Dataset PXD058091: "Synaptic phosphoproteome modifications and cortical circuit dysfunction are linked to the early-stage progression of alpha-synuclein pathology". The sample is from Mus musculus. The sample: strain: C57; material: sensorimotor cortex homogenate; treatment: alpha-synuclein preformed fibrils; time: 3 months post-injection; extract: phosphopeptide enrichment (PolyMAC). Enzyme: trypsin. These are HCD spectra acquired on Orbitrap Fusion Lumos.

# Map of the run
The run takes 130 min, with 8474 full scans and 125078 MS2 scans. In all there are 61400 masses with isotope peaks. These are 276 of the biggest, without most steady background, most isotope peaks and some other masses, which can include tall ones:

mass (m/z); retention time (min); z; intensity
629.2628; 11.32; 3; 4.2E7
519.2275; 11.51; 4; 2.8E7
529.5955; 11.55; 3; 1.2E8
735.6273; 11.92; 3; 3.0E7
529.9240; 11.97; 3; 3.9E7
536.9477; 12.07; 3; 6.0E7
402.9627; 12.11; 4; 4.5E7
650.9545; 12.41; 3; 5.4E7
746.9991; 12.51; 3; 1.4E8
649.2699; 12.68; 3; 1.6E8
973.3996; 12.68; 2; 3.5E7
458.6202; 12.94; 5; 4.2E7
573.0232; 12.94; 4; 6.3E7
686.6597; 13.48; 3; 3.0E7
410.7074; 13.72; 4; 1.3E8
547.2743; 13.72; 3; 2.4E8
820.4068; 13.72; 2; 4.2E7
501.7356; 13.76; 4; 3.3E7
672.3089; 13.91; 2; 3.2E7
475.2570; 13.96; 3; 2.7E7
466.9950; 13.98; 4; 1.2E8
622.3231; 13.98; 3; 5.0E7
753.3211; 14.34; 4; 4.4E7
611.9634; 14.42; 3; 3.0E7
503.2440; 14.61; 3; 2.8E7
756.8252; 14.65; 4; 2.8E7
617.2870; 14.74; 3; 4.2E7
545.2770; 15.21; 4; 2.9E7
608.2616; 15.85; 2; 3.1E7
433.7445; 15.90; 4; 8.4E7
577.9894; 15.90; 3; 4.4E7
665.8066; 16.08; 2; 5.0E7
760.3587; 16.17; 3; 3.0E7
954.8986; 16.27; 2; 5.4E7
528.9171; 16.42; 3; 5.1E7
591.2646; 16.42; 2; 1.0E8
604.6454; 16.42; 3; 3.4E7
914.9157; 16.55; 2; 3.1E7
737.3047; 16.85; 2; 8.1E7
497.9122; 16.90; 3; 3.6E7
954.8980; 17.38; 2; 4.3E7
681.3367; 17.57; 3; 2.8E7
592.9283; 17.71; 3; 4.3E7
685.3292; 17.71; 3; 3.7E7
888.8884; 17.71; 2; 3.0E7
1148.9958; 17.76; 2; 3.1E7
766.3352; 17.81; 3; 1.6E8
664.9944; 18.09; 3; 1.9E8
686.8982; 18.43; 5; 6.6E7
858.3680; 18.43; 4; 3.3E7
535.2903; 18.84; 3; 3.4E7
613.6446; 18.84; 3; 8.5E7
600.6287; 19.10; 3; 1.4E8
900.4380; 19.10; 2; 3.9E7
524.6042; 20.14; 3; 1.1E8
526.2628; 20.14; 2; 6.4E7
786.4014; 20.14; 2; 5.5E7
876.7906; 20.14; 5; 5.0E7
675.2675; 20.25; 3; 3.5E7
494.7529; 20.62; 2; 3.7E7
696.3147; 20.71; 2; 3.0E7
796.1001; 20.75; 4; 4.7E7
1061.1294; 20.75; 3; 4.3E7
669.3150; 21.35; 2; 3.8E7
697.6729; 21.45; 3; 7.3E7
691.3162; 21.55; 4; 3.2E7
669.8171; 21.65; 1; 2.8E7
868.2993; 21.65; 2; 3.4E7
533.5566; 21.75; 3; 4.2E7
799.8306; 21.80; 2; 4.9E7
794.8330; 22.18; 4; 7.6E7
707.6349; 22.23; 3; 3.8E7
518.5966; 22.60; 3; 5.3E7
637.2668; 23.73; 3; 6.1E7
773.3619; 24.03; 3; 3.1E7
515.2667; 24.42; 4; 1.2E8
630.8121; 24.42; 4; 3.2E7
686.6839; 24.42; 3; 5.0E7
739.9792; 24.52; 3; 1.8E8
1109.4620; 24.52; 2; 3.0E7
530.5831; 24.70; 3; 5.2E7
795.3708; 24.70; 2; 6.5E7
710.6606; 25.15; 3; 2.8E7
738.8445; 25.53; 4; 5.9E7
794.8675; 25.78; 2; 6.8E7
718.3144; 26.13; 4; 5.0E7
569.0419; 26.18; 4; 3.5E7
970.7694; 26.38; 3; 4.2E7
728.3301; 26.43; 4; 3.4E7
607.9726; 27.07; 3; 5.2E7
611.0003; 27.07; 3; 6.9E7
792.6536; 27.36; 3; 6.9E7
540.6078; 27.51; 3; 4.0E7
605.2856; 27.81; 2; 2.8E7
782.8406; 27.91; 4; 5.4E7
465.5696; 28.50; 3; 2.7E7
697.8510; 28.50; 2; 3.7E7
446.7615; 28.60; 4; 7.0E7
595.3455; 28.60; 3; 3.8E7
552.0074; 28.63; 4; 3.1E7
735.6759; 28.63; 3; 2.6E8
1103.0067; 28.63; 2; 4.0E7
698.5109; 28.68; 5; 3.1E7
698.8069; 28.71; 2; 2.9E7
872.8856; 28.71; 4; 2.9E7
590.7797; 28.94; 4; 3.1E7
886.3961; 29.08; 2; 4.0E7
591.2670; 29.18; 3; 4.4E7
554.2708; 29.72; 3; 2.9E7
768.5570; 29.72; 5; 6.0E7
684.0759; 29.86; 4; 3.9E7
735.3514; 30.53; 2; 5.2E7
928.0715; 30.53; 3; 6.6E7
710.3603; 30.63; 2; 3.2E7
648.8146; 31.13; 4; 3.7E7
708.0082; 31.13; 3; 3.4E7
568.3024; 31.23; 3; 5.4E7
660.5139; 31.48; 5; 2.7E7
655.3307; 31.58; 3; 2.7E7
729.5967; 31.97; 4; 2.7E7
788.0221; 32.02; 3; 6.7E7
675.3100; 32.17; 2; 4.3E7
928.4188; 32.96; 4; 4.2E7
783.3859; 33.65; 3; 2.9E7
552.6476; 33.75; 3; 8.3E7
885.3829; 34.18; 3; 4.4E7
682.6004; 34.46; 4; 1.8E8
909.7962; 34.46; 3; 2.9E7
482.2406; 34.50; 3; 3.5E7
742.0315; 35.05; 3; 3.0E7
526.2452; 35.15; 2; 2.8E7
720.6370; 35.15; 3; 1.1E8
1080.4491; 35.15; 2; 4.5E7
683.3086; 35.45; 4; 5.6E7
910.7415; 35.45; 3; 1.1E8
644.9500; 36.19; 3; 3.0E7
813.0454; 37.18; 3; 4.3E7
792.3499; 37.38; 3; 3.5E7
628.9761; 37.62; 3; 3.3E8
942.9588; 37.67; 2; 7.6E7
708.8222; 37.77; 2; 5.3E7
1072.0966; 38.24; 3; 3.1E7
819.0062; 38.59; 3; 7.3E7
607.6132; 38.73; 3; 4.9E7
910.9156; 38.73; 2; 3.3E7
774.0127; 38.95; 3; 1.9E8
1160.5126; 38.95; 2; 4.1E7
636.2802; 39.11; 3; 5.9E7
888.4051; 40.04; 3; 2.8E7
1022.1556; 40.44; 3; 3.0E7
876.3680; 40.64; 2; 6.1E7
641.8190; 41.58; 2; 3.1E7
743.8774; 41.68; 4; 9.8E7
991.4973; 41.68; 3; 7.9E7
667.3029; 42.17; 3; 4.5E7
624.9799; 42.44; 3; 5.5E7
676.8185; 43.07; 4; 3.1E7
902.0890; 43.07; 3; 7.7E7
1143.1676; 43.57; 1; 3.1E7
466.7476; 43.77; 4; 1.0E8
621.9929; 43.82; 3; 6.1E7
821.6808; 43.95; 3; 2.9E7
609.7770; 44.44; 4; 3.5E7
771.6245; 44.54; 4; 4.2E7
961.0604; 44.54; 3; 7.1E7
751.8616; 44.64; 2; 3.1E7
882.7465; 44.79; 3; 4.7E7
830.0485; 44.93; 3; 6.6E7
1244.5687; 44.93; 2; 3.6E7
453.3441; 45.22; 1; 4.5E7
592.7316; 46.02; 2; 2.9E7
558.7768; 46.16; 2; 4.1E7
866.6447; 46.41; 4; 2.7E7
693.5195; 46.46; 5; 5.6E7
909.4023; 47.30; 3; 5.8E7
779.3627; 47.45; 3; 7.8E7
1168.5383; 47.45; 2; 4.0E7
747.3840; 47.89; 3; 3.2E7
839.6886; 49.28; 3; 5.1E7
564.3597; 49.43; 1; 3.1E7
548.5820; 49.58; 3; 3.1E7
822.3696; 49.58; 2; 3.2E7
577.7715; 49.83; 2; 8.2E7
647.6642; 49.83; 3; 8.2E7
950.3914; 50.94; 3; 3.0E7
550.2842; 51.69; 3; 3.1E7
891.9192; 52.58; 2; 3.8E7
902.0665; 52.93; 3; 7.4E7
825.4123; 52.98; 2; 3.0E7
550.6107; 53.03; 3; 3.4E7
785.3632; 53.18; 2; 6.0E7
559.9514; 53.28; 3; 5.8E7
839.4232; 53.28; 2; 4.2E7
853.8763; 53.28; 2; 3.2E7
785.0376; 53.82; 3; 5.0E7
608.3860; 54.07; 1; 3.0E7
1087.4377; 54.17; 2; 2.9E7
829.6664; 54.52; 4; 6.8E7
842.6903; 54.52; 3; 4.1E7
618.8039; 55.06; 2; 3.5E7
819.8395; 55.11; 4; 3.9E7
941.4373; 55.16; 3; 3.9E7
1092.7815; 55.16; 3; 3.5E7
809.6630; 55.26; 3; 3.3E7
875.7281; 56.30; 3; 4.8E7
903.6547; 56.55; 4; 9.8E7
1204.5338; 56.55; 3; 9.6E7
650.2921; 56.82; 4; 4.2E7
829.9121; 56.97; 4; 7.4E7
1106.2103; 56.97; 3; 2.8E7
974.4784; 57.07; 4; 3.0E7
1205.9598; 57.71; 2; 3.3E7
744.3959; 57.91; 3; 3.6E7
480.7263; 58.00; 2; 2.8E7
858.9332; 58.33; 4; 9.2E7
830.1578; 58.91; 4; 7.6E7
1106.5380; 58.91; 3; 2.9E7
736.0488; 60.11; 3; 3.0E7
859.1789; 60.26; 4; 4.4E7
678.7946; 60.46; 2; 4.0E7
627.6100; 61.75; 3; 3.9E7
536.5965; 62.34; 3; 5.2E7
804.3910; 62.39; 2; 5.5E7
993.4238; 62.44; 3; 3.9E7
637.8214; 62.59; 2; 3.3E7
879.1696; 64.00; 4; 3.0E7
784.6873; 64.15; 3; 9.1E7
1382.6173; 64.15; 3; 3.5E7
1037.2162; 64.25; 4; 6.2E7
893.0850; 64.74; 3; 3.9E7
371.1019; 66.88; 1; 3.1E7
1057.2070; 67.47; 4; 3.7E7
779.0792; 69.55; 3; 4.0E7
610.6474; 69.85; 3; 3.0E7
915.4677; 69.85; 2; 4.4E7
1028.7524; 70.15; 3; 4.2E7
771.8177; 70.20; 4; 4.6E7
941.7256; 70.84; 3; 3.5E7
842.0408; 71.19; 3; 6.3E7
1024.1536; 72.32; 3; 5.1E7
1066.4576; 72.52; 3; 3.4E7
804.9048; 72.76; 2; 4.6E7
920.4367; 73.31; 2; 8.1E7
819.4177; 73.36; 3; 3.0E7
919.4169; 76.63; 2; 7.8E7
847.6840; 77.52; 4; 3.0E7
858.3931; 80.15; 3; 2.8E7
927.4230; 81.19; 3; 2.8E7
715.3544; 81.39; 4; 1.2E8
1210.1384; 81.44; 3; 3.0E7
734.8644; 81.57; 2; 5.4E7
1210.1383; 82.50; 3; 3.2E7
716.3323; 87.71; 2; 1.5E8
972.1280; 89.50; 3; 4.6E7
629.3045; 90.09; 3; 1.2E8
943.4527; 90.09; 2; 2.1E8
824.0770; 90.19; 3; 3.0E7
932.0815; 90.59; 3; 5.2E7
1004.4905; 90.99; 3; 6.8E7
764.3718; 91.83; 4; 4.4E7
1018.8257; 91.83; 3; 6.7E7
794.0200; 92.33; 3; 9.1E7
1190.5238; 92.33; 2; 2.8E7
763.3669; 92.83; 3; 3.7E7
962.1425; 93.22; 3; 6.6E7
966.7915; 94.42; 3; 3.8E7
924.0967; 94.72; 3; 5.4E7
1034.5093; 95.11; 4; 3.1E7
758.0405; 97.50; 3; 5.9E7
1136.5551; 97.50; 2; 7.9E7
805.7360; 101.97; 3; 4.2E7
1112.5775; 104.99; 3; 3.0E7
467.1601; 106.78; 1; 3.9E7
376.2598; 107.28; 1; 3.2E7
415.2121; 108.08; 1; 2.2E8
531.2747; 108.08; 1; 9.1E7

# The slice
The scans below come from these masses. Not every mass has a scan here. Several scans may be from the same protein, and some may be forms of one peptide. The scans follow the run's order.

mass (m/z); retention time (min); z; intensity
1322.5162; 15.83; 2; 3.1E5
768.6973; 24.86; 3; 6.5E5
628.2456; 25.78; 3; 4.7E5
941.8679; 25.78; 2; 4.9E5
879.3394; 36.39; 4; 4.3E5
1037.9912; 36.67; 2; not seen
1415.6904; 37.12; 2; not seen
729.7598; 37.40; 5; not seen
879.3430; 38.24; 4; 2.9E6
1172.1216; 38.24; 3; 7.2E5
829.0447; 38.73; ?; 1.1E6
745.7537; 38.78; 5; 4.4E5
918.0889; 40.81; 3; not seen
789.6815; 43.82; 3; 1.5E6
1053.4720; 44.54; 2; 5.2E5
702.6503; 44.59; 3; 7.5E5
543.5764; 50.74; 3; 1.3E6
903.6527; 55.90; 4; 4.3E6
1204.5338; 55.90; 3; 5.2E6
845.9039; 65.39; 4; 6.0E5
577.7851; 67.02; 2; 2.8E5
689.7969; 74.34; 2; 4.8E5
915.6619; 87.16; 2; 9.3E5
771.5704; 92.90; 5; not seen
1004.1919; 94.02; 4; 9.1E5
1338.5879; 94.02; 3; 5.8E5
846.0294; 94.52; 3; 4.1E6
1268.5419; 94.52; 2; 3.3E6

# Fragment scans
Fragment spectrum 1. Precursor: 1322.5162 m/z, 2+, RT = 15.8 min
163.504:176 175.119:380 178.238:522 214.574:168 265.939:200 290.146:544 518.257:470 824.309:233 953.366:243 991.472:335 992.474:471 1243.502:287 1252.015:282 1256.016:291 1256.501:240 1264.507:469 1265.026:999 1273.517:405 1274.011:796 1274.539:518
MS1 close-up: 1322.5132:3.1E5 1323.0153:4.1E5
Possible peptides:
1. EGEAAGGDHETES(+79.97)TSDKETDIDDR, 0.30
2. EGEAAGGDHETESTS(+79.97)DKETDIDDR, 0.30
3. EGEAAGGDHET(+79.97)ESTSDKETDIDDR, 0.15
4. EGEAAGGDHETEST(+79.97)SDKETDIDDR, 0.10
From: Phosphatidate cytidylyltransferase 1 (Cds1, P98191)
Interpreted peaks for the first candidate:
mz,ion
175.12,y1
290.15,y2
518.26,y4
824.31,b9
953.37,b10
991.47,y8
1273.52,prec-H3PO4++
1274.01,prec-H3PO4++ iso1

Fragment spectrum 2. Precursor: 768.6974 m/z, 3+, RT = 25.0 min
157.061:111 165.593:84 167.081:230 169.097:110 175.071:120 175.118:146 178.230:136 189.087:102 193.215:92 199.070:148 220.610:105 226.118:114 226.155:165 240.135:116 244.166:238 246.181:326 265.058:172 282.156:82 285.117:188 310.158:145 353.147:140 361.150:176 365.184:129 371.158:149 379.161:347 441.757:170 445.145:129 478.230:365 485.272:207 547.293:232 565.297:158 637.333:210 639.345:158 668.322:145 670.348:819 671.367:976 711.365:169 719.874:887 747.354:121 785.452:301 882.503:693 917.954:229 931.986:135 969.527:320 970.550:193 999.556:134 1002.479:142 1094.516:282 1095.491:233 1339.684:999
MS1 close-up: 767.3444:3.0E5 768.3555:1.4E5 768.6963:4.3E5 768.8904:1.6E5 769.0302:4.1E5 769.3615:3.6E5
Possible peptides:
1. SSQPS(+79.97)PTTVPASDSPPAKQDVK, 0.70
2. S(+79.97)SQPSPTTVPASDSPPAKQDVK, 0.05
3. SS(+79.97)QPSPTTVPASDSPPAKQDVK, 0.05
4. another sequence or form, 0.20
From: MAP7 domain-containing protein 1 (Map7d1, A2AJI0)
Interpreted peaks for the first candidate:
mz,ion
157.06,b2-H2O
169.10,int. PA
175.07,b2
226.12,int. QP
246.18,y2
265.06,int. PS(+79.97)
285.12,b3-H2O
371.16,int. PASD
441.76,y8++
485.27,y9++
637.33,int. PPAKQD
639.35,int. PAKQDV
670.35,y13++
671.37,y6-NH3
711.37,y14-NH3++
719.87,y14++
785.45,y7
882.50,y8
969.53,y9
1339.68,y13

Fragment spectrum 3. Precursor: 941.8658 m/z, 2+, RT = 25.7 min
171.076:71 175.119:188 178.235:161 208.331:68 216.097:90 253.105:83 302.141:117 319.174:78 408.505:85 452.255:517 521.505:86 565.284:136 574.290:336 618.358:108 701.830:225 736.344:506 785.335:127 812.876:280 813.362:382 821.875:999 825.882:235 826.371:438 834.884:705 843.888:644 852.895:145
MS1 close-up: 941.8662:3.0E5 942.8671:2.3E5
Possible peptides:
1. NTS(+79.97)AS(+79.97)DEDERLSVGSR, 0.85
2. another sequence or form, 0.15
From: Isoform 2 of Leucine-rich repeat flightless-interacting protein 1 (Lrrfip1, Q3UZ39-2) (or a close relative)
Interpreted peaks:
mz,ion
175.12,y1
216.10,b2
319.17,y3
452.26,y8++
565.28,y10-H2O++
574.29,y10++
618.36,y6
701.83,y13-H3PO4++
785.34,y14-H3PO4++

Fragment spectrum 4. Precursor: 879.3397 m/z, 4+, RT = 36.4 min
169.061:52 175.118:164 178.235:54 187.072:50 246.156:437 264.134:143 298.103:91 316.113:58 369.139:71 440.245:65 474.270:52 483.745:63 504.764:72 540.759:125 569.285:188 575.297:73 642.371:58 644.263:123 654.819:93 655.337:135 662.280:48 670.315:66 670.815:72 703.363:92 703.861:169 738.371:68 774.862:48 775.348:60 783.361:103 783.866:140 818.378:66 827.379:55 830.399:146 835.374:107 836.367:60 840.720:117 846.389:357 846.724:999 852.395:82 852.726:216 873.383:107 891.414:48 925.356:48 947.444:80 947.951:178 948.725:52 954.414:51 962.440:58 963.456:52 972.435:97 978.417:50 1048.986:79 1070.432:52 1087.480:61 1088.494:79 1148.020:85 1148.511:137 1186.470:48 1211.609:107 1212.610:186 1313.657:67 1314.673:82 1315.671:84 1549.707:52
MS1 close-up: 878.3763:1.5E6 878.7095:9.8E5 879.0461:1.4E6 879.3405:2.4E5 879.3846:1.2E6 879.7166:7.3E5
Possible peptides:
1. EGEAAGGDHETES(+79.97)TS(+79.97)DKETDIDDRYGDLDAR, 0.20
2. EGEAAGGDHET(+79.97)ES(+79.97)TSDKETDIDDRYGDLDAR, 0.15
3. EGEAAGGDHETES(+79.97)T(+79.97)SDKETDIDDRYGDLDAR, 0.15
4. EGEAAGGDHET(+79.97)ESTS(+79.97)DKETDIDDRYGDLDAR, 0.15
5. another sequence or form, 0.35
From: Phosphatidate cytidylyltransferase 1 (Cds1, P98191), if the peptide is right
Interpreted peaks for the first candidate:
mz,ion
169.06,b2-H2O
175.12,y1
187.07,b2
246.16,y2
298.10,b3-H2O
316.11,b3
369.14,b4-H2O
474.27,y4
540.76,y9++
654.82,y11++
818.38,y14-H2O++
827.38,y14++
891.41,y15++

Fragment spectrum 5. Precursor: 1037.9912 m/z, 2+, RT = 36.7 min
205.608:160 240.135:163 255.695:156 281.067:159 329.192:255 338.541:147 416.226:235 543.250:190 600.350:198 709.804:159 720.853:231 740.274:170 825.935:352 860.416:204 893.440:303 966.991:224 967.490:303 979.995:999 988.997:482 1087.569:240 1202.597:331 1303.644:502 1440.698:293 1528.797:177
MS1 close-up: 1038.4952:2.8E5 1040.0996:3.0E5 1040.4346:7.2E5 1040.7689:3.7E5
Possible peptides:
1. GVTS(+79.97)PLHTDTEKEAISPGR, 0.75
2. GVT(+79.97)SPLHTDTEKEAISPGR, 0.15
From: NHS-like protein 2 (Nhsl2, B1AXH1)
Interpreted peaks for the first candidate:
mz,ion
240.14,b3-H2O
329.19,y3
416.23,y4
600.35,y6
720.85,y13++
825.94,y15++
989.00,prec-H3PO4++
1087.57,y10
1202.60,y11
1303.64,y12
1440.70,y13

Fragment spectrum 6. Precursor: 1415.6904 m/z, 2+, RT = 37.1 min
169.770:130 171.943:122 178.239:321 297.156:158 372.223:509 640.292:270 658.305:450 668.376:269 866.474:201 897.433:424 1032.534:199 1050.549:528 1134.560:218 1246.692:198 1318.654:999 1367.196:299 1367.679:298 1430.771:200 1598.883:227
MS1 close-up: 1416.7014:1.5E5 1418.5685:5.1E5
Possible peptides:
1. AAEEKEPAAPAS(+79.97)PAPSPVPSPTPAQPQK, 0.90
From: MAP7 domain-containing protein 1 (Map7d1, A2AJI0)
Interpreted peaks:
mz,ion
297.16,int. PAQ
372.22,y3
640.29,b6-H2O
658.31,b6
668.38,y6
866.47,y8
897.43,b9
1032.53,y10-H2O
1050.55,y10
1134.56,b12-H3PO4
1246.69,y12
1430.77,y14
1598.88,y16

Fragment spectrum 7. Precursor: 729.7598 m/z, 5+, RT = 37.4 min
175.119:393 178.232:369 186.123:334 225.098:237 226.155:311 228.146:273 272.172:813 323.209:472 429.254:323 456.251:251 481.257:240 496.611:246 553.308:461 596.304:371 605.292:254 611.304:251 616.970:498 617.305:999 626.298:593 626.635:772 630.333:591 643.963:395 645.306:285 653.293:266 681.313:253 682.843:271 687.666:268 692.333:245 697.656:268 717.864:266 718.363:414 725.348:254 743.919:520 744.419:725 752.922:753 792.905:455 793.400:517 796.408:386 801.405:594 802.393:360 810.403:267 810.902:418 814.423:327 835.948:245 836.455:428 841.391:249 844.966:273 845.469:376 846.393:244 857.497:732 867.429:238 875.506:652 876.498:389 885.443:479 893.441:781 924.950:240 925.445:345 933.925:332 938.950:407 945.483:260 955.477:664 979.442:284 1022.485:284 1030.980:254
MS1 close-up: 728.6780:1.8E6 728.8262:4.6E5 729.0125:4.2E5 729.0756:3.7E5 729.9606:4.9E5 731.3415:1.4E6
Possible peptides:
1. ARPSSPSTTWHRPASPC(+57.02)PSPGPGHALPPKPPS(+79.97)PR, 0.65
2. ARPSSPSTTWHRPASPC(+57.02)PS(+79.97)PGPGHALPPKPPSPR, 0.15
3. ARPSSPSTTWHRPAS(+79.97)PC(+57.02)PSPGPGHALPPKPPSPR, 0.05
4. another sequence or form, 0.15
From: MAP7 domain-containing protein 1 (Map7d1, A2AJI0)
Interpreted peaks for the first candidate:
mz,ion
175.12,y1
228.15,b2
272.17,y2
323.21,int. PPK
429.25,y8-H3PO4++
481.26,b5-H2O
626.30,b17+++
626.64,b17+++ iso1
682.84,b12++
687.67,b19+++
743.92,y15-H3PO4++
744.42,y15-H3PO4++ iso1
792.91,y15++
793.40,y15++ iso1
801.41,b15-H2O++
810.40,b15++
810.90,b15++ iso1
835.95,y17-H3PO4++
836.46,y17-H3PO4++ iso1
841.39,y7-NH3
857.50,y8-H3PO4
867.43,b9-H2O
885.44,b9
938.95,b17++
955.48,y8
1022.49,b19-NH3++
1030.98,b19++

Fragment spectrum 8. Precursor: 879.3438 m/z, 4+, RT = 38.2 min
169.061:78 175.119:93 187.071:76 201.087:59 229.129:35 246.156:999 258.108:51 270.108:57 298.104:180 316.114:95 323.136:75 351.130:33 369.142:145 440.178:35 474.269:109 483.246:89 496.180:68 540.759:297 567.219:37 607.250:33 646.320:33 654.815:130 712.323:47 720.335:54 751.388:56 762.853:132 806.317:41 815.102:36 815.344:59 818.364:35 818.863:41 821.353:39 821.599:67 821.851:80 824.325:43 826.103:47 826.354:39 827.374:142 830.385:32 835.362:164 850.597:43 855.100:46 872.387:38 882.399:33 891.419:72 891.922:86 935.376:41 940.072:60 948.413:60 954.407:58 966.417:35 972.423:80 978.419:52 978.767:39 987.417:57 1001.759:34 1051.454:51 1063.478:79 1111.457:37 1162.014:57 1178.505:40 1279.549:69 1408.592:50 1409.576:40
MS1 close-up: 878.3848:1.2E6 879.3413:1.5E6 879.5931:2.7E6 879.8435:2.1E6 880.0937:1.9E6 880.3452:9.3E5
Possible peptides:
1. EGEAAGGDHETES(+79.97)TS(+79.97)DKETDIDDRYGDLDAR, 0.25
2. EGEAAGGDHET(+79.97)ES(+79.97)TSDKETDIDDRYGDLDAR, 0.15
3. EGEAAGGDHET(+79.97)ESTS(+79.97)DKETDIDDRYGDLDAR, 0.15
4. EGEAAGGDHETES(+79.97)T(+79.97)SDKETDIDDRYGDLDAR, 0.15
5. another sequence or form, 0.30
From: Phosphatidate cytidylyltransferase 1 (Cds1, P98191), if the peptide is right
Interpreted peaks for the first candidate:
mz,ion
169.06,b2-H2O
175.12,y1
187.07,b2
201.09,int. EA
229.13,y2-NH3
246.16,y2
258.11,int. GEA
298.10,b3-H2O
316.11,b3
369.14,b4-H2O
440.18,b5-H2O
474.27,y4
483.25,y8++
540.76,y9++
646.32,y6
654.82,y11++
712.32,y12++
762.85,y13++
806.32,b9-H2O
818.36,y14-H2O++
818.86,y14-NH3++
824.33,b9
827.37,y14++
891.42,y15++
891.92,y15++ iso1
1063.48,y9-NH3
1178.51,y10-NH3

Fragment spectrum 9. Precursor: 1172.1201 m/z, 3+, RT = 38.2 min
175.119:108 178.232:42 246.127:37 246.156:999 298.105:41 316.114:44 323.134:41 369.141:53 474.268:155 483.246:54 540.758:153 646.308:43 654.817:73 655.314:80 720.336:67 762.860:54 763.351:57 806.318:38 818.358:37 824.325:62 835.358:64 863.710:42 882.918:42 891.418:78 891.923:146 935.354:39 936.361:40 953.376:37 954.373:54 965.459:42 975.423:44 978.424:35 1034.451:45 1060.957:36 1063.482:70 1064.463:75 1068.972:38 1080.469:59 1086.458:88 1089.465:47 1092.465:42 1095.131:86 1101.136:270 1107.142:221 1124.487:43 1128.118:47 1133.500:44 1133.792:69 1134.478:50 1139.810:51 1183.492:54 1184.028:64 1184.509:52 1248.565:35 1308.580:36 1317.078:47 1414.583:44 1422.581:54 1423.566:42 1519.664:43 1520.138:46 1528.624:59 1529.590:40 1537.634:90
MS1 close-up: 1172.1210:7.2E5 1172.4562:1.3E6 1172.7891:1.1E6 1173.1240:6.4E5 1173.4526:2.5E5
Possible peptides:
1. EGEAAGGDHETES(+79.97)TS(+79.97)DKETDIDDRYGDLDAR, 0.20
2. EGEAAGGDHET(+79.97)ES(+79.97)TSDKETDIDDRYGDLDAR, 0.20
3. EGEAAGGDHET(+79.97)ESTS(+79.97)DKETDIDDRYGDLDAR, 0.20
4. EGEAAGGDHETES(+79.97)T(+79.97)SDKETDIDDRYGDLDAR, 0.10
5. another sequence or form, 0.30
From: Phosphatidate cytidylyltransferase 1 (Cds1, P98191), if the peptide is right
Interpreted peaks for the first candidate:
mz,ion
175.12,y1
246.16,y2
298.11,b3-H2O
316.11,b3
369.14,b4-H2O
474.27,y4
483.25,y8++
540.76,y9++
646.31,y6
654.82,y11++
655.31,y11++ iso1
762.86,y13++
806.32,b9-H2O
818.36,y14-H2O++
824.33,b9
882.92,y15-NH3++
891.42,y15++
891.92,y15++ iso1
935.35,b10-H2O
936.36,b10-H2O iso1
953.38,b10
1063.48,y9-NH3
1528.62,b28-H3PO4++

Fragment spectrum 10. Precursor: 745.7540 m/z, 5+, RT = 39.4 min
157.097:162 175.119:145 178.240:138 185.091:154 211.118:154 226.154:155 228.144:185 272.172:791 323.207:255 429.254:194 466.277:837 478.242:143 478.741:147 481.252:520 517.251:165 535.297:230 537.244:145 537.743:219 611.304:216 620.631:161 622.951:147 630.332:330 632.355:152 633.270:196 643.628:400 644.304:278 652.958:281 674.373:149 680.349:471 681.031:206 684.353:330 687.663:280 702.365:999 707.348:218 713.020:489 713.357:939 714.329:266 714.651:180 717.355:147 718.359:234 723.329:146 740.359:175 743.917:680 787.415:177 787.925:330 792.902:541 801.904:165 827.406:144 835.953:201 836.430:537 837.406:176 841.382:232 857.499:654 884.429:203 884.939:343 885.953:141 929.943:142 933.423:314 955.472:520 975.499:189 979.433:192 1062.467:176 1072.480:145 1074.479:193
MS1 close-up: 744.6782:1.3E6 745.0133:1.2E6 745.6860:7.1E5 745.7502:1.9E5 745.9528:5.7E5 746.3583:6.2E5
Possible peptides:
1. ARPSS(+79.97)PSTTWHRPASPC(+57.02)PSPGPGHALPPKPPS(+79.97)PR, 0.60
2. ARPS(+79.97)SPSTTWHRPASPC(+57.02)PSPGPGHALPPKPPS(+79.97)PR, 0.20
3. ARPSSPSTTWHRPAS(+79.97)PC(+57.02)PSPGPGHALPPKPPS(+79.97)PR, 0.05
4. another sequence or form, 0.15
From: MAP7 domain-containing protein 1 (Map7d1, A2AJI0)
Interpreted peaks for the first candidate:
mz,ion
157.10,int. PS-CO
175.12,y1
185.09,int. PS
211.12,b2-NH3
226.15,int. PK
228.14,b2
272.17,y2
323.21,int. PPK
429.25,y8-H3PO4++
478.24,y8++
478.74,y8++ iso1
481.25,b5-H3PO4
517.25,int. PGPGHA
535.30,y5-H3PO4
633.27,y5
652.96,b17+++
707.35,y13-NH3++
714.33,b19+++
743.92,y15-H3PO4++
792.90,y15++
827.41,y16-H2O++
835.95,y17-H3PO4++
836.43,y16++
841.38,y7-NH3
857.50,y8-H3PO4
884.94,y17++
929.94,b17-H3PO4++
955.47,y8
1062.47,b19-NH3++

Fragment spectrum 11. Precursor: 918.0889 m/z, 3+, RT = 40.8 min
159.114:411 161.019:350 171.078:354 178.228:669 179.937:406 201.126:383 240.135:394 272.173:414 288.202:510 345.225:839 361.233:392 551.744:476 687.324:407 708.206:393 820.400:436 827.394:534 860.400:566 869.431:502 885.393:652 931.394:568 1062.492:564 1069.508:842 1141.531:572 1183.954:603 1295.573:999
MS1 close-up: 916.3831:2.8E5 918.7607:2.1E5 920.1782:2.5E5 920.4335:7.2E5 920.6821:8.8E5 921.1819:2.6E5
Possible peptides:
1. ISHTS(+79.97)PDIPLSTQPGGQENC(+57.02)AHAVR, 0.65
2. IS(+79.97)HTSPDIPLSTQPGGQENC(+57.02)AHAVR, 0.15
3. ISHT(+79.97)SPDIPLSTQPGGQENC(+57.02)AHAVR, 0.10
From: Synaptotagmin-9 (Syt9, Q9R0N9)
Interpreted peaks for the first candidate:
mz,ion
201.13,b2
345.23,y3
827.39,y7
931.39,b8
1141.53,b10

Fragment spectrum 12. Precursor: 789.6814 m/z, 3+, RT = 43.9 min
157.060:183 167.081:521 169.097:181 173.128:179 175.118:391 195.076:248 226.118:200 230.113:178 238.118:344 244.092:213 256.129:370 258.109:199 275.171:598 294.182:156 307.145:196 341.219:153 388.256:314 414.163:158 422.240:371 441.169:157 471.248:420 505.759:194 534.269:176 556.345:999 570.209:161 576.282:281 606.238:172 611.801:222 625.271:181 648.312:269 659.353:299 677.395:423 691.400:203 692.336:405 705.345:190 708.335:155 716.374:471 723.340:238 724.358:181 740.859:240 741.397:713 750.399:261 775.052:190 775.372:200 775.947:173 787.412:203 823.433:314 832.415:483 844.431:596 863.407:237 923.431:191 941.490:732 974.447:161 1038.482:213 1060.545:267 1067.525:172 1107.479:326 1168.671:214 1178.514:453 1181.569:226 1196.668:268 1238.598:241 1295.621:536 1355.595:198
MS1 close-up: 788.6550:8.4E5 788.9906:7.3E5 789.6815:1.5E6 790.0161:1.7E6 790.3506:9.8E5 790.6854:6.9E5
Possible peptides:
1. SSSSGAEPSALGGGGGS(+79.97)PGAC(+57.02)PALGAK, 0.99
From: Reticulon-3 (Rtn3, Q9ES97)
Interpreted peaks:
mz,ion
157.06,b2-H2O
226.12,int. PGA
238.12,int. PSA-H2O
244.09,b3-H2O
256.13,int. PSA
258.11,int. GAE
275.17,y3
388.26,y4
471.25,y10++
505.76,y11-H3PO4++
534.27,y12-H3PO4++
556.35,y6
606.24,b7
648.31,y16-H3PO4++
716.37,y7
787.41,y8
832.42,y20-H3PO4++
844.43,y9
941.49,y10
974.45,b11
1067.53,y12-H3PO4
1181.57,y14-H3PO4
1238.60,y15-H3PO4
1295.62,y16-H3PO4

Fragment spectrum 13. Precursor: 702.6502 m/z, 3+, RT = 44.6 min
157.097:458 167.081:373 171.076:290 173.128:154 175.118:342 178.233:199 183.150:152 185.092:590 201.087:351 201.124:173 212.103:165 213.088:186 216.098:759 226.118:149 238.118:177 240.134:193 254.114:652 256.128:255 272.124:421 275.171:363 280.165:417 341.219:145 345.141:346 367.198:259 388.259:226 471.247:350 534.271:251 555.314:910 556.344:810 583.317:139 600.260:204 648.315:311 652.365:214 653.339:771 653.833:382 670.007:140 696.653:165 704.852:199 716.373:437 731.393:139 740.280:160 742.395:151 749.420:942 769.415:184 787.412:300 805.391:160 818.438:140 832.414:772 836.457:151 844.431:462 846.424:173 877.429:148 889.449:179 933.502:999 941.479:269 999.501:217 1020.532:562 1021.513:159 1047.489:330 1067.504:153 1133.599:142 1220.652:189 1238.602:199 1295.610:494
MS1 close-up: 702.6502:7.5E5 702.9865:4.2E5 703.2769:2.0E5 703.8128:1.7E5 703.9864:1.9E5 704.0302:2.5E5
Relative to scan 12, the neutral mass is about 261.09 Da lighter. The peaks in common include that scan's y3, y4, y6, y7, y8, y9, y10 and y10++. Shifted by that mass: scan 12's b7 to 345.14 (b4 here).
Possible peptides:
1. SGAEPSALGGGGGS(+79.97)PGAC(+57.02)PALGAK, 0.99
From: Reticulon-3 (Rtn3, Q9ES97)
Interpreted peaks:
mz,ion
201.12,y2-NH3
216.10,b3
226.12,int. PGA
238.12,int. PSA-H2O
256.13,int. PSA
275.17,y3
345.14,b4
388.26,y4
471.25,y10++
534.27,y12-H3PO4++
556.34,y6
600.26,b7
648.32,y16-H3PO4++
696.65,prec-H2O+++
704.85,y17-H3PO4++
716.37,y7
787.41,y8
832.41,y20-H3PO4++
844.43,y9
941.48,y10
1238.60,y15-H3PO4
1295.61,y16-H3PO4

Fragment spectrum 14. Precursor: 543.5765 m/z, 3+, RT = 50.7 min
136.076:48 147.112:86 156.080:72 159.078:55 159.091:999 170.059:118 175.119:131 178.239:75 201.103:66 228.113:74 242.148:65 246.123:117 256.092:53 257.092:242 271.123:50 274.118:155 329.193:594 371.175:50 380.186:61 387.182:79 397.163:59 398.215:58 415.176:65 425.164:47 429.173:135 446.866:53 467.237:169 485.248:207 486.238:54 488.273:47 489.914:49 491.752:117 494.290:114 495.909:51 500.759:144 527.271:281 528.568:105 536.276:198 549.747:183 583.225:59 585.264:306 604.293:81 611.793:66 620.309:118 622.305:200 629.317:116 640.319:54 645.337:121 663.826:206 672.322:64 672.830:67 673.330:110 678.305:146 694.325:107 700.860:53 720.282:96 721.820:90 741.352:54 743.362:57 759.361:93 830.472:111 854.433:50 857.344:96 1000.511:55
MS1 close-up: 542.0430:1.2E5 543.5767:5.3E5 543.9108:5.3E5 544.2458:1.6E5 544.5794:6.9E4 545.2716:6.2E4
Possible peptides:
1. WSWAGALHHSS(+79.97)PGR, 0.95
From: MAP7 domain-containing protein 1 (Map7d1, A2AJI0)
Interpreted peaks:
mz,ion
159.09,Imm-W
175.12,y1
242.15,int. GAL
246.12,a2
274.12,b2
329.19,y3
380.19,y7-H3PO4++
398.22,y4-H3PO4
429.17,y7++
485.25,y5-H3PO4
500.76,y10-H3PO4++
536.28,y11-H3PO4++
549.75,y10++
583.23,y5
585.26,y11++
622.31,y6-H3PO4
629.32,y12-H3PO4++
672.83,y13-H3PO4++
673.33,y13-H3PO4++ iso1
678.31,y12++
720.28,y6
721.82,y13++
759.36,y7-H3PO4
857.34,y7
1000.51,y10-H3PO4

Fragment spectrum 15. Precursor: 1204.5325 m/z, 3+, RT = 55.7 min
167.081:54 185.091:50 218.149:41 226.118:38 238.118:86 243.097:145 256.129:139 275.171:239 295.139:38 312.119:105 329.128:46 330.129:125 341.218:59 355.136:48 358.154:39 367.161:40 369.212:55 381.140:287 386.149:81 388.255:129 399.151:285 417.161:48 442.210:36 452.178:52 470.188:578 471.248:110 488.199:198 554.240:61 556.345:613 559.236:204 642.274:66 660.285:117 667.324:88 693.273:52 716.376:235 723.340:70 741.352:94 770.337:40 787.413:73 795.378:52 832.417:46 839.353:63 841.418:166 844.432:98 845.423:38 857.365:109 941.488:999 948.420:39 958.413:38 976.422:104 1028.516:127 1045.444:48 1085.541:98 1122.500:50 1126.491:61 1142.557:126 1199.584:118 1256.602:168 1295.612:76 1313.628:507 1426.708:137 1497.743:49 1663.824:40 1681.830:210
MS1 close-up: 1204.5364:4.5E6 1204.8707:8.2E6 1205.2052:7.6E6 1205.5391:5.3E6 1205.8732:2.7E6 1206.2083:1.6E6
Compared with scan 12, the neutral mass is about 1244.55 Da heavier. Recurring here: scan 12's y3, y4, y6, y7, y8, y9, y10 and y10++.
Possible peptides:
1. (+42.01)-AESSAATQS(+79.97)PSVSSSSSGAEPSALGGGGGSPGAC(+57.02)PALGAK, 0.65
2. (+42.01)-AESSAATQSPSVS(+79.97)SSSSGAEPSALGGGGGSPGAC(+57.02)PALGAK, 0.05
3. (+42.01)-AESSAATQSPS(+79.97)VSSSSSGAEPSALGGGGGSPGAC(+57.02)PALGAK, 0.05
4. another sequence or form, 0.25
From: Reticulon-3 (Rtn3, Q9ES97), if the peptide is right
Interpreted peaks for the first candidate:
mz,ion
167.08,int. PS-H2O
185.09,int. PS
218.15,y2
226.12,int. PGA
238.12,int. PSA-H2O
243.10,b2
256.13,int. PSA
275.17,y3
312.12,b3-H2O
329.13,int. AC(+57.02)P
330.13,b3
369.21,int. PSAL
386.15,int. PGAC(+57.02)
388.26,y4
399.15,b4-H2O
417.16,b4
442.21,int. C(+57.02)PAL
470.19,b5-H2O
471.25,y10++
488.20,b5
554.24,int. PGAC(+57.02)PA
556.35,y6
559.24,b6
642.27,b7-H2O
660.29,b7
716.38,y7
770.34,b8-H2O
787.41,y8
832.42,y20-H2O++
841.42,y20++
844.43,y9
857.37,b9-H3PO4
941.49,y10
1028.52,y11
1085.54,y12
1142.56,y13
1199.58,y14
1256.60,y15
1295.61,y16-H2O
1313.63,y16
1426.71,y17
1497.74,y18
1663.82,y20-H2O
1681.83,y20

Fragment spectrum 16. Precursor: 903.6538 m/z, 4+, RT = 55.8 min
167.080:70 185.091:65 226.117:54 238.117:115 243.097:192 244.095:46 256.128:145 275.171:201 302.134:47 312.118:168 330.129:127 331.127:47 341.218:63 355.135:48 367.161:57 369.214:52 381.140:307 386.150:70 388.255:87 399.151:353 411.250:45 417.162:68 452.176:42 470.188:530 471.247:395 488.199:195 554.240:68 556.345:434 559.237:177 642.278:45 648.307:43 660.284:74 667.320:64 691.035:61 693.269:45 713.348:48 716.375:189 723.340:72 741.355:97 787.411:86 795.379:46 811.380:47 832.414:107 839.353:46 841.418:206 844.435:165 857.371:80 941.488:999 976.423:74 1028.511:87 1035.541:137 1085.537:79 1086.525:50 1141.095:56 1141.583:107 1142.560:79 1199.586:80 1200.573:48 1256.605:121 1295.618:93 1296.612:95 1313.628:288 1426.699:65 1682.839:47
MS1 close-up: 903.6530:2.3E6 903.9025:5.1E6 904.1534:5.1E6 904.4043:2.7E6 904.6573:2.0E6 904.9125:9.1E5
Relative to scan 12, this peptide measures about 1244.56 Da heavier. The peaks in common include scan 12's y3, y4, y6, y7, y8, y9, y10 and y10++.
Possible peptides:
1. (+42.01)-AESSAATQS(+79.97)PSVSSSSSGAEPSALGGGGGSPGAC(+57.02)PALGAK, 0.75
2. (+42.01)-AESSAATQSPS(+79.97)VSSSSSGAEPSALGGGGGSPGAC(+57.02)PALGAK, 0.05
3. another sequence or form, 0.20
From: Reticulon-3 (Rtn3, Q9ES97)
Interpreted peaks for the first candidate:
mz,ion
167.08,int. PS-H2O
185.09,int. PS
226.12,int. PGA
238.12,int. PSA-H2O
243.10,b2
256.13,int. PSA
275.17,y3
302.13,a3
312.12,b3-H2O
330.13,b3
369.21,int. PSAL
386.15,int. PGAC(+57.02)
388.26,y4
399.15,b4-H2O
417.16,b4
470.19,b5-H2O
471.25,y10++
488.20,b5
554.24,int. PGAC(+57.02)PA
556.35,y6
559.24,b6
642.28,b7-H2O
648.31,y16-H2O++
660.28,b7
716.38,y7
787.41,y8
832.41,y20-H2O++
841.42,y20++
844.44,y9
857.37,b9-H3PO4
941.49,y10
1028.51,y11
1085.54,y12
1142.56,y13
1199.59,y14
1256.61,y15
1295.62,y16-H2O
1296.61,y16-H2O iso1
1313.63,y16
1426.70,y17

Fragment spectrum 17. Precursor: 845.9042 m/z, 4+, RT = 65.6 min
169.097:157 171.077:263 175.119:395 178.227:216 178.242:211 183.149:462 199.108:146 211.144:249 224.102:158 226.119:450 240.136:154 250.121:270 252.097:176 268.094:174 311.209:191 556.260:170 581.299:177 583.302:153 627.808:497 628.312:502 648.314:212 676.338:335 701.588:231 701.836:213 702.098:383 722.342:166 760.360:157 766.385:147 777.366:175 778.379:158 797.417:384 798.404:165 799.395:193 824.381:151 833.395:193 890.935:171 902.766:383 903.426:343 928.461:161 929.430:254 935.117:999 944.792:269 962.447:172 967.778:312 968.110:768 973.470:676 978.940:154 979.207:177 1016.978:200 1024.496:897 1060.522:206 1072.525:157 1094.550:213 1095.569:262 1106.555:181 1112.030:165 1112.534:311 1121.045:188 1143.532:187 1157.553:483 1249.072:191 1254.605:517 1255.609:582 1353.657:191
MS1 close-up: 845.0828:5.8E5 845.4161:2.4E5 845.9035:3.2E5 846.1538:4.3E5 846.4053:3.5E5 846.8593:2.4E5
Possible peptides: unknown

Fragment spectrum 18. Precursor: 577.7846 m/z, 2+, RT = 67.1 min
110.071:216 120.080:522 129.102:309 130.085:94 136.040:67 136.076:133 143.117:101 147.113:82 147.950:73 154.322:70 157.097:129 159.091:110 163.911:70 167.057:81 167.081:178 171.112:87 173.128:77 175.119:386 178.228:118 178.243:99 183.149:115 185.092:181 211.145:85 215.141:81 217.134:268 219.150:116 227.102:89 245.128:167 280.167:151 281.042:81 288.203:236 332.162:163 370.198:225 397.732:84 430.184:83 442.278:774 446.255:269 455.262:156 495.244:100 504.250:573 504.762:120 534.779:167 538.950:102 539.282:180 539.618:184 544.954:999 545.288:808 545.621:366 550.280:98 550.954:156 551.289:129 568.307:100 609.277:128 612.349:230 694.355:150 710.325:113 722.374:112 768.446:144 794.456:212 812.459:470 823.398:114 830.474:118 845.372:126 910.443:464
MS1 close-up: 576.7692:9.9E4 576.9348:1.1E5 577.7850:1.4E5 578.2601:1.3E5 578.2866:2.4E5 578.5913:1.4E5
Possible peptides:
1. FPSLTS(+79.97)PGLR, 0.98
From: NHS-like protein 2 (Nhsl2, B1AXH1)
Interpreted peaks:
mz,ion
120.08,Imm-F
175.12,y1
217.13,a2
245.13,b2
288.20,y2
332.16,b3
442.28,y4
455.26,y9-H3PO4++
495.24,y9-H2O++
504.25,y9++
609.28,y5
612.35,y6-H3PO4
710.33,y6
812.46,y8-H3PO4
910.44,y8

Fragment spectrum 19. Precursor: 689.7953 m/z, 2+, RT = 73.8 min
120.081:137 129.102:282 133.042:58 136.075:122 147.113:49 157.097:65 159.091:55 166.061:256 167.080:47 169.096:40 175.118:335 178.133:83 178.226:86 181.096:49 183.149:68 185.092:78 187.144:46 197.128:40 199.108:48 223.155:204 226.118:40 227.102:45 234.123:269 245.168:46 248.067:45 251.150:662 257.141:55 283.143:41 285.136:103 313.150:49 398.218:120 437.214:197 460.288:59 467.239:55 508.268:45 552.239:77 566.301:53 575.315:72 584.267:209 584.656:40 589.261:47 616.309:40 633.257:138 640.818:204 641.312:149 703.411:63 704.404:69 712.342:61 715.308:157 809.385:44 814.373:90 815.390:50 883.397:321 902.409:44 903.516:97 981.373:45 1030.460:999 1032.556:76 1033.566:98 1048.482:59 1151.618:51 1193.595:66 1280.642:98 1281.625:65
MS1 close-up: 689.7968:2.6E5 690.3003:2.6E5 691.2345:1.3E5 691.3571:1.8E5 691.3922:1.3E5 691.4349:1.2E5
Possible peptides:
1. LHFS(+79.97)VYDFDR, 0.99
From: Synaptotagmin-9 (Syt9, Q9R0N9) (or a close relative)
Interpreted peaks:
mz,ion
120.08,Imm-F
136.08,Imm-Y
175.12,y1
223.16,a2
251.15,b2
257.14,int. HF-CO
285.14,int. HF
398.22,b3
437.21,y3
467.24,b4-H3PO4
552.24,y4
566.30,b5-H3PO4
584.27,y9-H3PO4++
633.26,y9++
715.31,y5
814.37,y6
883.40,y7-H3PO4
981.37,y7
1030.46,y8-H3PO4

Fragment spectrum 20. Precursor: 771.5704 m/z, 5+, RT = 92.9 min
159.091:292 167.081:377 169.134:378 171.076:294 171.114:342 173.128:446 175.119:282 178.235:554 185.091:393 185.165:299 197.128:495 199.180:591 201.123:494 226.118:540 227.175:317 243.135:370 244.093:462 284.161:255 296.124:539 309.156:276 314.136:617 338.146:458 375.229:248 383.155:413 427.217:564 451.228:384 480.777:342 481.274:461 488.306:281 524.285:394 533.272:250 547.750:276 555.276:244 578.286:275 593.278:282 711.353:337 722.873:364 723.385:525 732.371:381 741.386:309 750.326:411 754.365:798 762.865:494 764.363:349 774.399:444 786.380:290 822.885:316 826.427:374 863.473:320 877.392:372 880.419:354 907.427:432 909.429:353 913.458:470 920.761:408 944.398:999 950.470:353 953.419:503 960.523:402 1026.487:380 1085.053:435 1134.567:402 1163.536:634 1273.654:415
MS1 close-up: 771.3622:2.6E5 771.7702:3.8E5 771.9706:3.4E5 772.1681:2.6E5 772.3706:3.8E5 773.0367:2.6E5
Possible peptides:
1. AEHIC(+57.02)TYS(+79.97)LSPSELPVASVEKDSPESPFEVIIDK, 0.25
2. AEHIC(+57.02)TYSLS(+79.97)PSELPVASVEKDSPESPFEVIIDK, 0.25
3. AEHIC(+57.02)TY(+79.97)SLSPSELPVASVEKDSPESPFEVIIDK, 0.20
4. AEHIC(+57.02)T(+79.97)YSLSPSELPVASVEKDSPESPFEVIIDK, 0.15
From: Reticulon-3 (Rtn3, Q9ES97)
Interpreted peaks for the first candidate:
mz,ion
226.12,b4++
296.12,int. PSE-H2O
314.14,int. PSE
338.15,b3
375.23,y3
427.22,int. PSEL
451.23,b4
480.78,y8++
488.31,y4
524.29,y9++
578.29,y15+++
863.47,y7
944.40,b8-H3PO4
960.52,y8
1085.05,y20-NH3++
1273.65,y11

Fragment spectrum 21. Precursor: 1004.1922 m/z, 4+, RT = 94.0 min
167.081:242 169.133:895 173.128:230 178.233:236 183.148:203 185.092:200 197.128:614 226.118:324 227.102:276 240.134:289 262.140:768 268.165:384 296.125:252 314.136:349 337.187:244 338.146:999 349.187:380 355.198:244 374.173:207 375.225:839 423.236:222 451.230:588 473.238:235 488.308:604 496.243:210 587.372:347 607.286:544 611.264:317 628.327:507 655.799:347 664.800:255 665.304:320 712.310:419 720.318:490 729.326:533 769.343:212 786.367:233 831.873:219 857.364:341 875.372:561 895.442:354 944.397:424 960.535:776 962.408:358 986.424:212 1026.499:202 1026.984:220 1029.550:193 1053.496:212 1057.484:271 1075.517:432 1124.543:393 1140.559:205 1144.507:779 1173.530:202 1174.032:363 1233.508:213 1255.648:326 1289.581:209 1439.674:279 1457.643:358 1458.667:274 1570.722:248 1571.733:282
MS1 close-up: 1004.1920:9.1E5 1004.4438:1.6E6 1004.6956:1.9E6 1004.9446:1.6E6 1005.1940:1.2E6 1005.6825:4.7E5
Possible peptides:
1. AEHIC(+57.02)TYSLS(+79.97)PSELPVASVEKDS(+79.97)PES(+79.97)PFEVIIDK, 0.85
2. AEHIC(+57.02)TYSLS(+79.97)PSELPVAS(+79.97)VEKDSPES(+79.97)PFEVIIDK, 0.05
From: Reticulon-3 (Rtn3, Q9ES97)
Interpreted peaks for the first candidate:
mz,ion
167.08,int. PS-H2O
169.13,int. PV-CO
185.09,int. PS
197.13,int. PV
226.12,b4++
227.10,int. PE
262.14,y2
268.17,int. PVA
296.13,int. PSE-H2O
314.14,int. PSE
338.15,b3
355.20,int. PVAS
374.17,int. PFE
375.23,y3
423.24,a4
451.23,b4
473.24,int. PFEV
488.31,y4
587.37,y5
611.26,b5
628.33,y11-H3PO4++
664.80,b12-H3PO4++
665.30,b12-H3PO4++ iso1
712.31,b6
729.33,b13-H3PO4++
769.34,y13-H3PO4++
857.36,b7-H2O
875.37,b7
944.40,b8-H2O
960.54,y8
962.41,b8
1029.55,y9-H3PO4
1057.48,b9-H2O
1124.54,y20-H3PO4++
1144.51,b10-H3PO4
1173.53,y20++
1174.03,y20++ iso1
1255.65,y11-H3PO4
1457.64,b13-H3PO4
1570.72,b14-H3PO4
1571.73,b14-H3PO4 iso1

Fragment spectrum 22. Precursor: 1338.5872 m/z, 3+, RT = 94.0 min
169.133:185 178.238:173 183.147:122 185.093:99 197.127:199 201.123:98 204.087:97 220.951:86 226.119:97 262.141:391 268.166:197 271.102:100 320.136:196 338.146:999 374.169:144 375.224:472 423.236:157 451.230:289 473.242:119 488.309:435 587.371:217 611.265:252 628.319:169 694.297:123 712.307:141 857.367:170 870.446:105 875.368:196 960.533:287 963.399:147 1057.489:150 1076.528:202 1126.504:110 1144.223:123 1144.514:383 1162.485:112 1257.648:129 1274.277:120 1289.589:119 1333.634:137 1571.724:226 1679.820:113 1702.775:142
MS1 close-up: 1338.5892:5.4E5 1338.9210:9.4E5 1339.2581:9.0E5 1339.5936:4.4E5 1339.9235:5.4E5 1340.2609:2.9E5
Possible peptides:
1. AEHIC(+57.02)TYSLS(+79.97)PSELPVASVEKDS(+79.97)PES(+79.97)PFEVIIDK, 0.40
2. AEHIC(+57.02)TYS(+79.97)LSPSELPVASVEKDS(+79.97)PES(+79.97)PFEVIIDK, 0.10
3. AEHIC(+57.02)TYSLS(+79.97)PSELPVAS(+79.97)VEKDSPES(+79.97)PFEVIIDK, 0.10
4. AEHIC(+57.02)TYSLS(+79.97)PS(+79.97)ELPVASVEKDSPES(+79.97)PFEVIIDK, 0.10
5. another sequence or form, 0.30
From: Reticulon-3 (Rtn3, Q9ES97), if the peptide is right
Interpreted peaks for the first candidate:
mz,ion
169.13,int. PV-CO
185.09,int. PS
197.13,int. PV
201.12,int. SL
226.12,b4++
262.14,y2
268.17,int. PVA
320.14,b3-H2O
338.15,b3
374.17,int. PFE
375.22,y3
423.24,y7-H2O++
451.23,b4
473.24,int. PFEV
488.31,y4
587.37,y5
611.27,b5
694.30,b6-H2O
712.31,b6
857.37,b7-H2O
875.37,b7
960.53,y8
1057.49,b9-H2O
1144.51,b10-H3PO4

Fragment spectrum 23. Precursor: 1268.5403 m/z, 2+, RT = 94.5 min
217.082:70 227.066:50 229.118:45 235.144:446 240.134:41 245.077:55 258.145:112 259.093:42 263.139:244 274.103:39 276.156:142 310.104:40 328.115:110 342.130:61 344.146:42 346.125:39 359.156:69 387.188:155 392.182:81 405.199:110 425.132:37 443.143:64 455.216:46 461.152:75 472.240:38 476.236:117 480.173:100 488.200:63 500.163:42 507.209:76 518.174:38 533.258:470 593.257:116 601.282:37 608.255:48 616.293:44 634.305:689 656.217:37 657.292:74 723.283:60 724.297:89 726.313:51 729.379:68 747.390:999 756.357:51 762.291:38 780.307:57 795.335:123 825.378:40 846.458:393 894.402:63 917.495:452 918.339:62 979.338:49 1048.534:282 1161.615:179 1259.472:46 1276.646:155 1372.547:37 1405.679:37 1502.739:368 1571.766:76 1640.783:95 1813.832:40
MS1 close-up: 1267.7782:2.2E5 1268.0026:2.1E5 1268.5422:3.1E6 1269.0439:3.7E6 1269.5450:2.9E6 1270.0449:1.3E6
Possible peptides:
1. YVEDTDGSS(+79.97)PEDLMAVLTGAEEK, 0.90
2. YVEDTDGS(+79.97)SPEDLMAVLTGAEEK, 0.05
From: Reticulon-3 (Rtn3, Q9ES97)
Interpreted peaks for the first candidate:
mz,ion
217.08,int. DT
227.07,int. ED-H2O
229.12,int. VE
235.14,a2
245.08,int. ED
258.15,y2-H2O
259.09,int. EE
263.14,b2
274.10,int. TDG
276.16,y2
328.12,int. EDT-H2O
342.13,int. PED
344.15,int. VED
346.13,int. EDT
359.16,int. TGAE
387.19,y3-H2O
392.18,b3
405.20,y3
455.22,int. PEDL
461.15,int. EDTD
476.24,y4
507.21,b4
533.26,y5
608.26,b5
616.29,y6-H2O
634.31,y6
657.29,int. PEDLMA
723.28,b6
729.38,y7-H2O
747.39,y7
762.29,b7-H2O
780.31,b7
846.46,y8
917.50,y9
1048.53,y10
1161.62,y11
1276.65,y12
1405.68,y13
1502.74,y14
1571.77,y15-H3PO4

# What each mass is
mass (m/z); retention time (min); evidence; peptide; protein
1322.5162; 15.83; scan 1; EGEAAGGDHETES(+79.97)TSDKETDIDDR (site uncertain); Cds1
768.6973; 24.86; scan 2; SSQPS(+79.97)PTTVPASDSPPAKQDVK (site uncertain); Map7d1
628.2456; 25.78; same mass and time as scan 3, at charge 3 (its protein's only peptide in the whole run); NTS(+79.97)AS(+79.97)DEDERLSVGSR; Lrrfip1 (or a close relative) (rests on one peptide)
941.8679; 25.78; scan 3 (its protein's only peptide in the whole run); NTS(+79.97)AS(+79.97)DEDERLSVGSR; Lrrfip1 (or a close relative) (rests on one peptide)
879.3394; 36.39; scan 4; EGEAAGGDHETES(+79.97)TS(+79.97)DKETDIDDRYGDLDAR (only a guess); Cds1, if the peptide is right
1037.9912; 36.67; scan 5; GVTS(+79.97)PLHTDTEKEAISPGR (site uncertain); Nhsl2
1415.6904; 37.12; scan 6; AAEEKEPAAPAS(+79.97)PAPSPVPSPTPAQPQK; Map7d1
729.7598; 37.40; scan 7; ARPSSPSTTWHRPASPC(+57.02)PSPGPGHALPPKPPS(+79.97)PR (site uncertain); Map7d1
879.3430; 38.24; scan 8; EGEAAGGDHETES(+79.97)TS(+79.97)DKETDIDDRYGDLDAR (only a guess); Cds1, if the peptide is right
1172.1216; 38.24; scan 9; EGEAAGGDHETES(+79.97)TS(+79.97)DKETDIDDRYGDLDAR (only a guess); Cds1, if the peptide is right
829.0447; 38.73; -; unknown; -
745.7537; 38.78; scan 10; ARPSS(+79.97)PSTTWHRPASPC(+57.02)PSPGPGHALPPKPPS(+79.97)PR (site uncertain); Map7d1
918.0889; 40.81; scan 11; ISHTS(+79.97)PDIPLSTQPGGQENC(+57.02)AHAVR (site uncertain); Syt9
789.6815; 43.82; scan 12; SSSSGAEPSALGGGGGS(+79.97)PGAC(+57.02)PALGAK; Rtn3
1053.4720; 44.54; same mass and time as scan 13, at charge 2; SGAEPSALGGGGGS(+79.97)PGAC(+57.02)PALGAK; Rtn3
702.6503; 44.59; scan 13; SGAEPSALGGGGGS(+79.97)PGAC(+57.02)PALGAK; Rtn3
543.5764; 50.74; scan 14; WSWAGALHHSS(+79.97)PGR; Map7d1
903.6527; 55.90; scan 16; (+42.01)-AESSAATQS(+79.97)PSVSSSSSGAEPSALGGGGGSPGAC(+57.02)PALGAK (site uncertain); Rtn3
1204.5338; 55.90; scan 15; (+42.01)-AESSAATQS(+79.97)PSVSSSSSGAEPSALGGGGGSPGAC(+57.02)PALGAK (uncertain); Rtn3, if the peptide is right
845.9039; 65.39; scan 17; unknown; -
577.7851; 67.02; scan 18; FPSLTS(+79.97)PGLR; Nhsl2
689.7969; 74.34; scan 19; LHFS(+79.97)VYDFDR; Syt9 (or a close relative)
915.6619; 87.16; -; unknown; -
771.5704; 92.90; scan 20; AEHIC(+57.02)TYS(+79.97)LSPSELPVASVEKDSPESPFEVIIDK (site uncertain); Rtn3
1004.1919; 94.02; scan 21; AEHIC(+57.02)TYSLS(+79.97)PSELPVASVEKDS(+79.97)PES(+79.97)PFEVIIDK (site uncertain); Rtn3
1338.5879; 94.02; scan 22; AEHIC(+57.02)TYSLS(+79.97)PSELPVASVEKDS(+79.97)PES(+79.97)PFEVIIDK (only a guess); Rtn3, if the peptide is right
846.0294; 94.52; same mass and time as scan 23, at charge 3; YVEDTDGSS(+79.97)PEDLMAVLTGAEEK (site uncertain); Rtn3
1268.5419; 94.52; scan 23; YVEDTDGSS(+79.97)PEDLMAVLTGAEEK (site uncertain); Rtn3

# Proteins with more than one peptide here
- Scans 2, 6, 7, 10 and 14: 4 peptides of MAP7 domain-containing protein 1 (Map7d1, A2AJI0). These scans cover residues 114-135, 233-246, 465-498 and 533-560 of its 846 residues.
- Scans 5 and 18: 2 peptides of NHS-like protein 2 (Nhsl2, B1AXH1). These scans cover residues 336-345 and 1052-1070 of its 1219 residues.
- Scans 11 and 19: 2 peptides of Synaptotagmin-9 (Syt9, Q9R0N9). These scans cover residues 129-153 and 303-312 of its 491 residues. 1 of the peptides could also come from a close relative.
- Scans 12, 13, 16, 20, 21 and 23: 5 peptides of Reticulon-3 (Rtn3, Q9ES97). These scans cover residues 2-41, 208-241 and 589-611 of its 964 residues. Scans 15 and 22 may belong here too.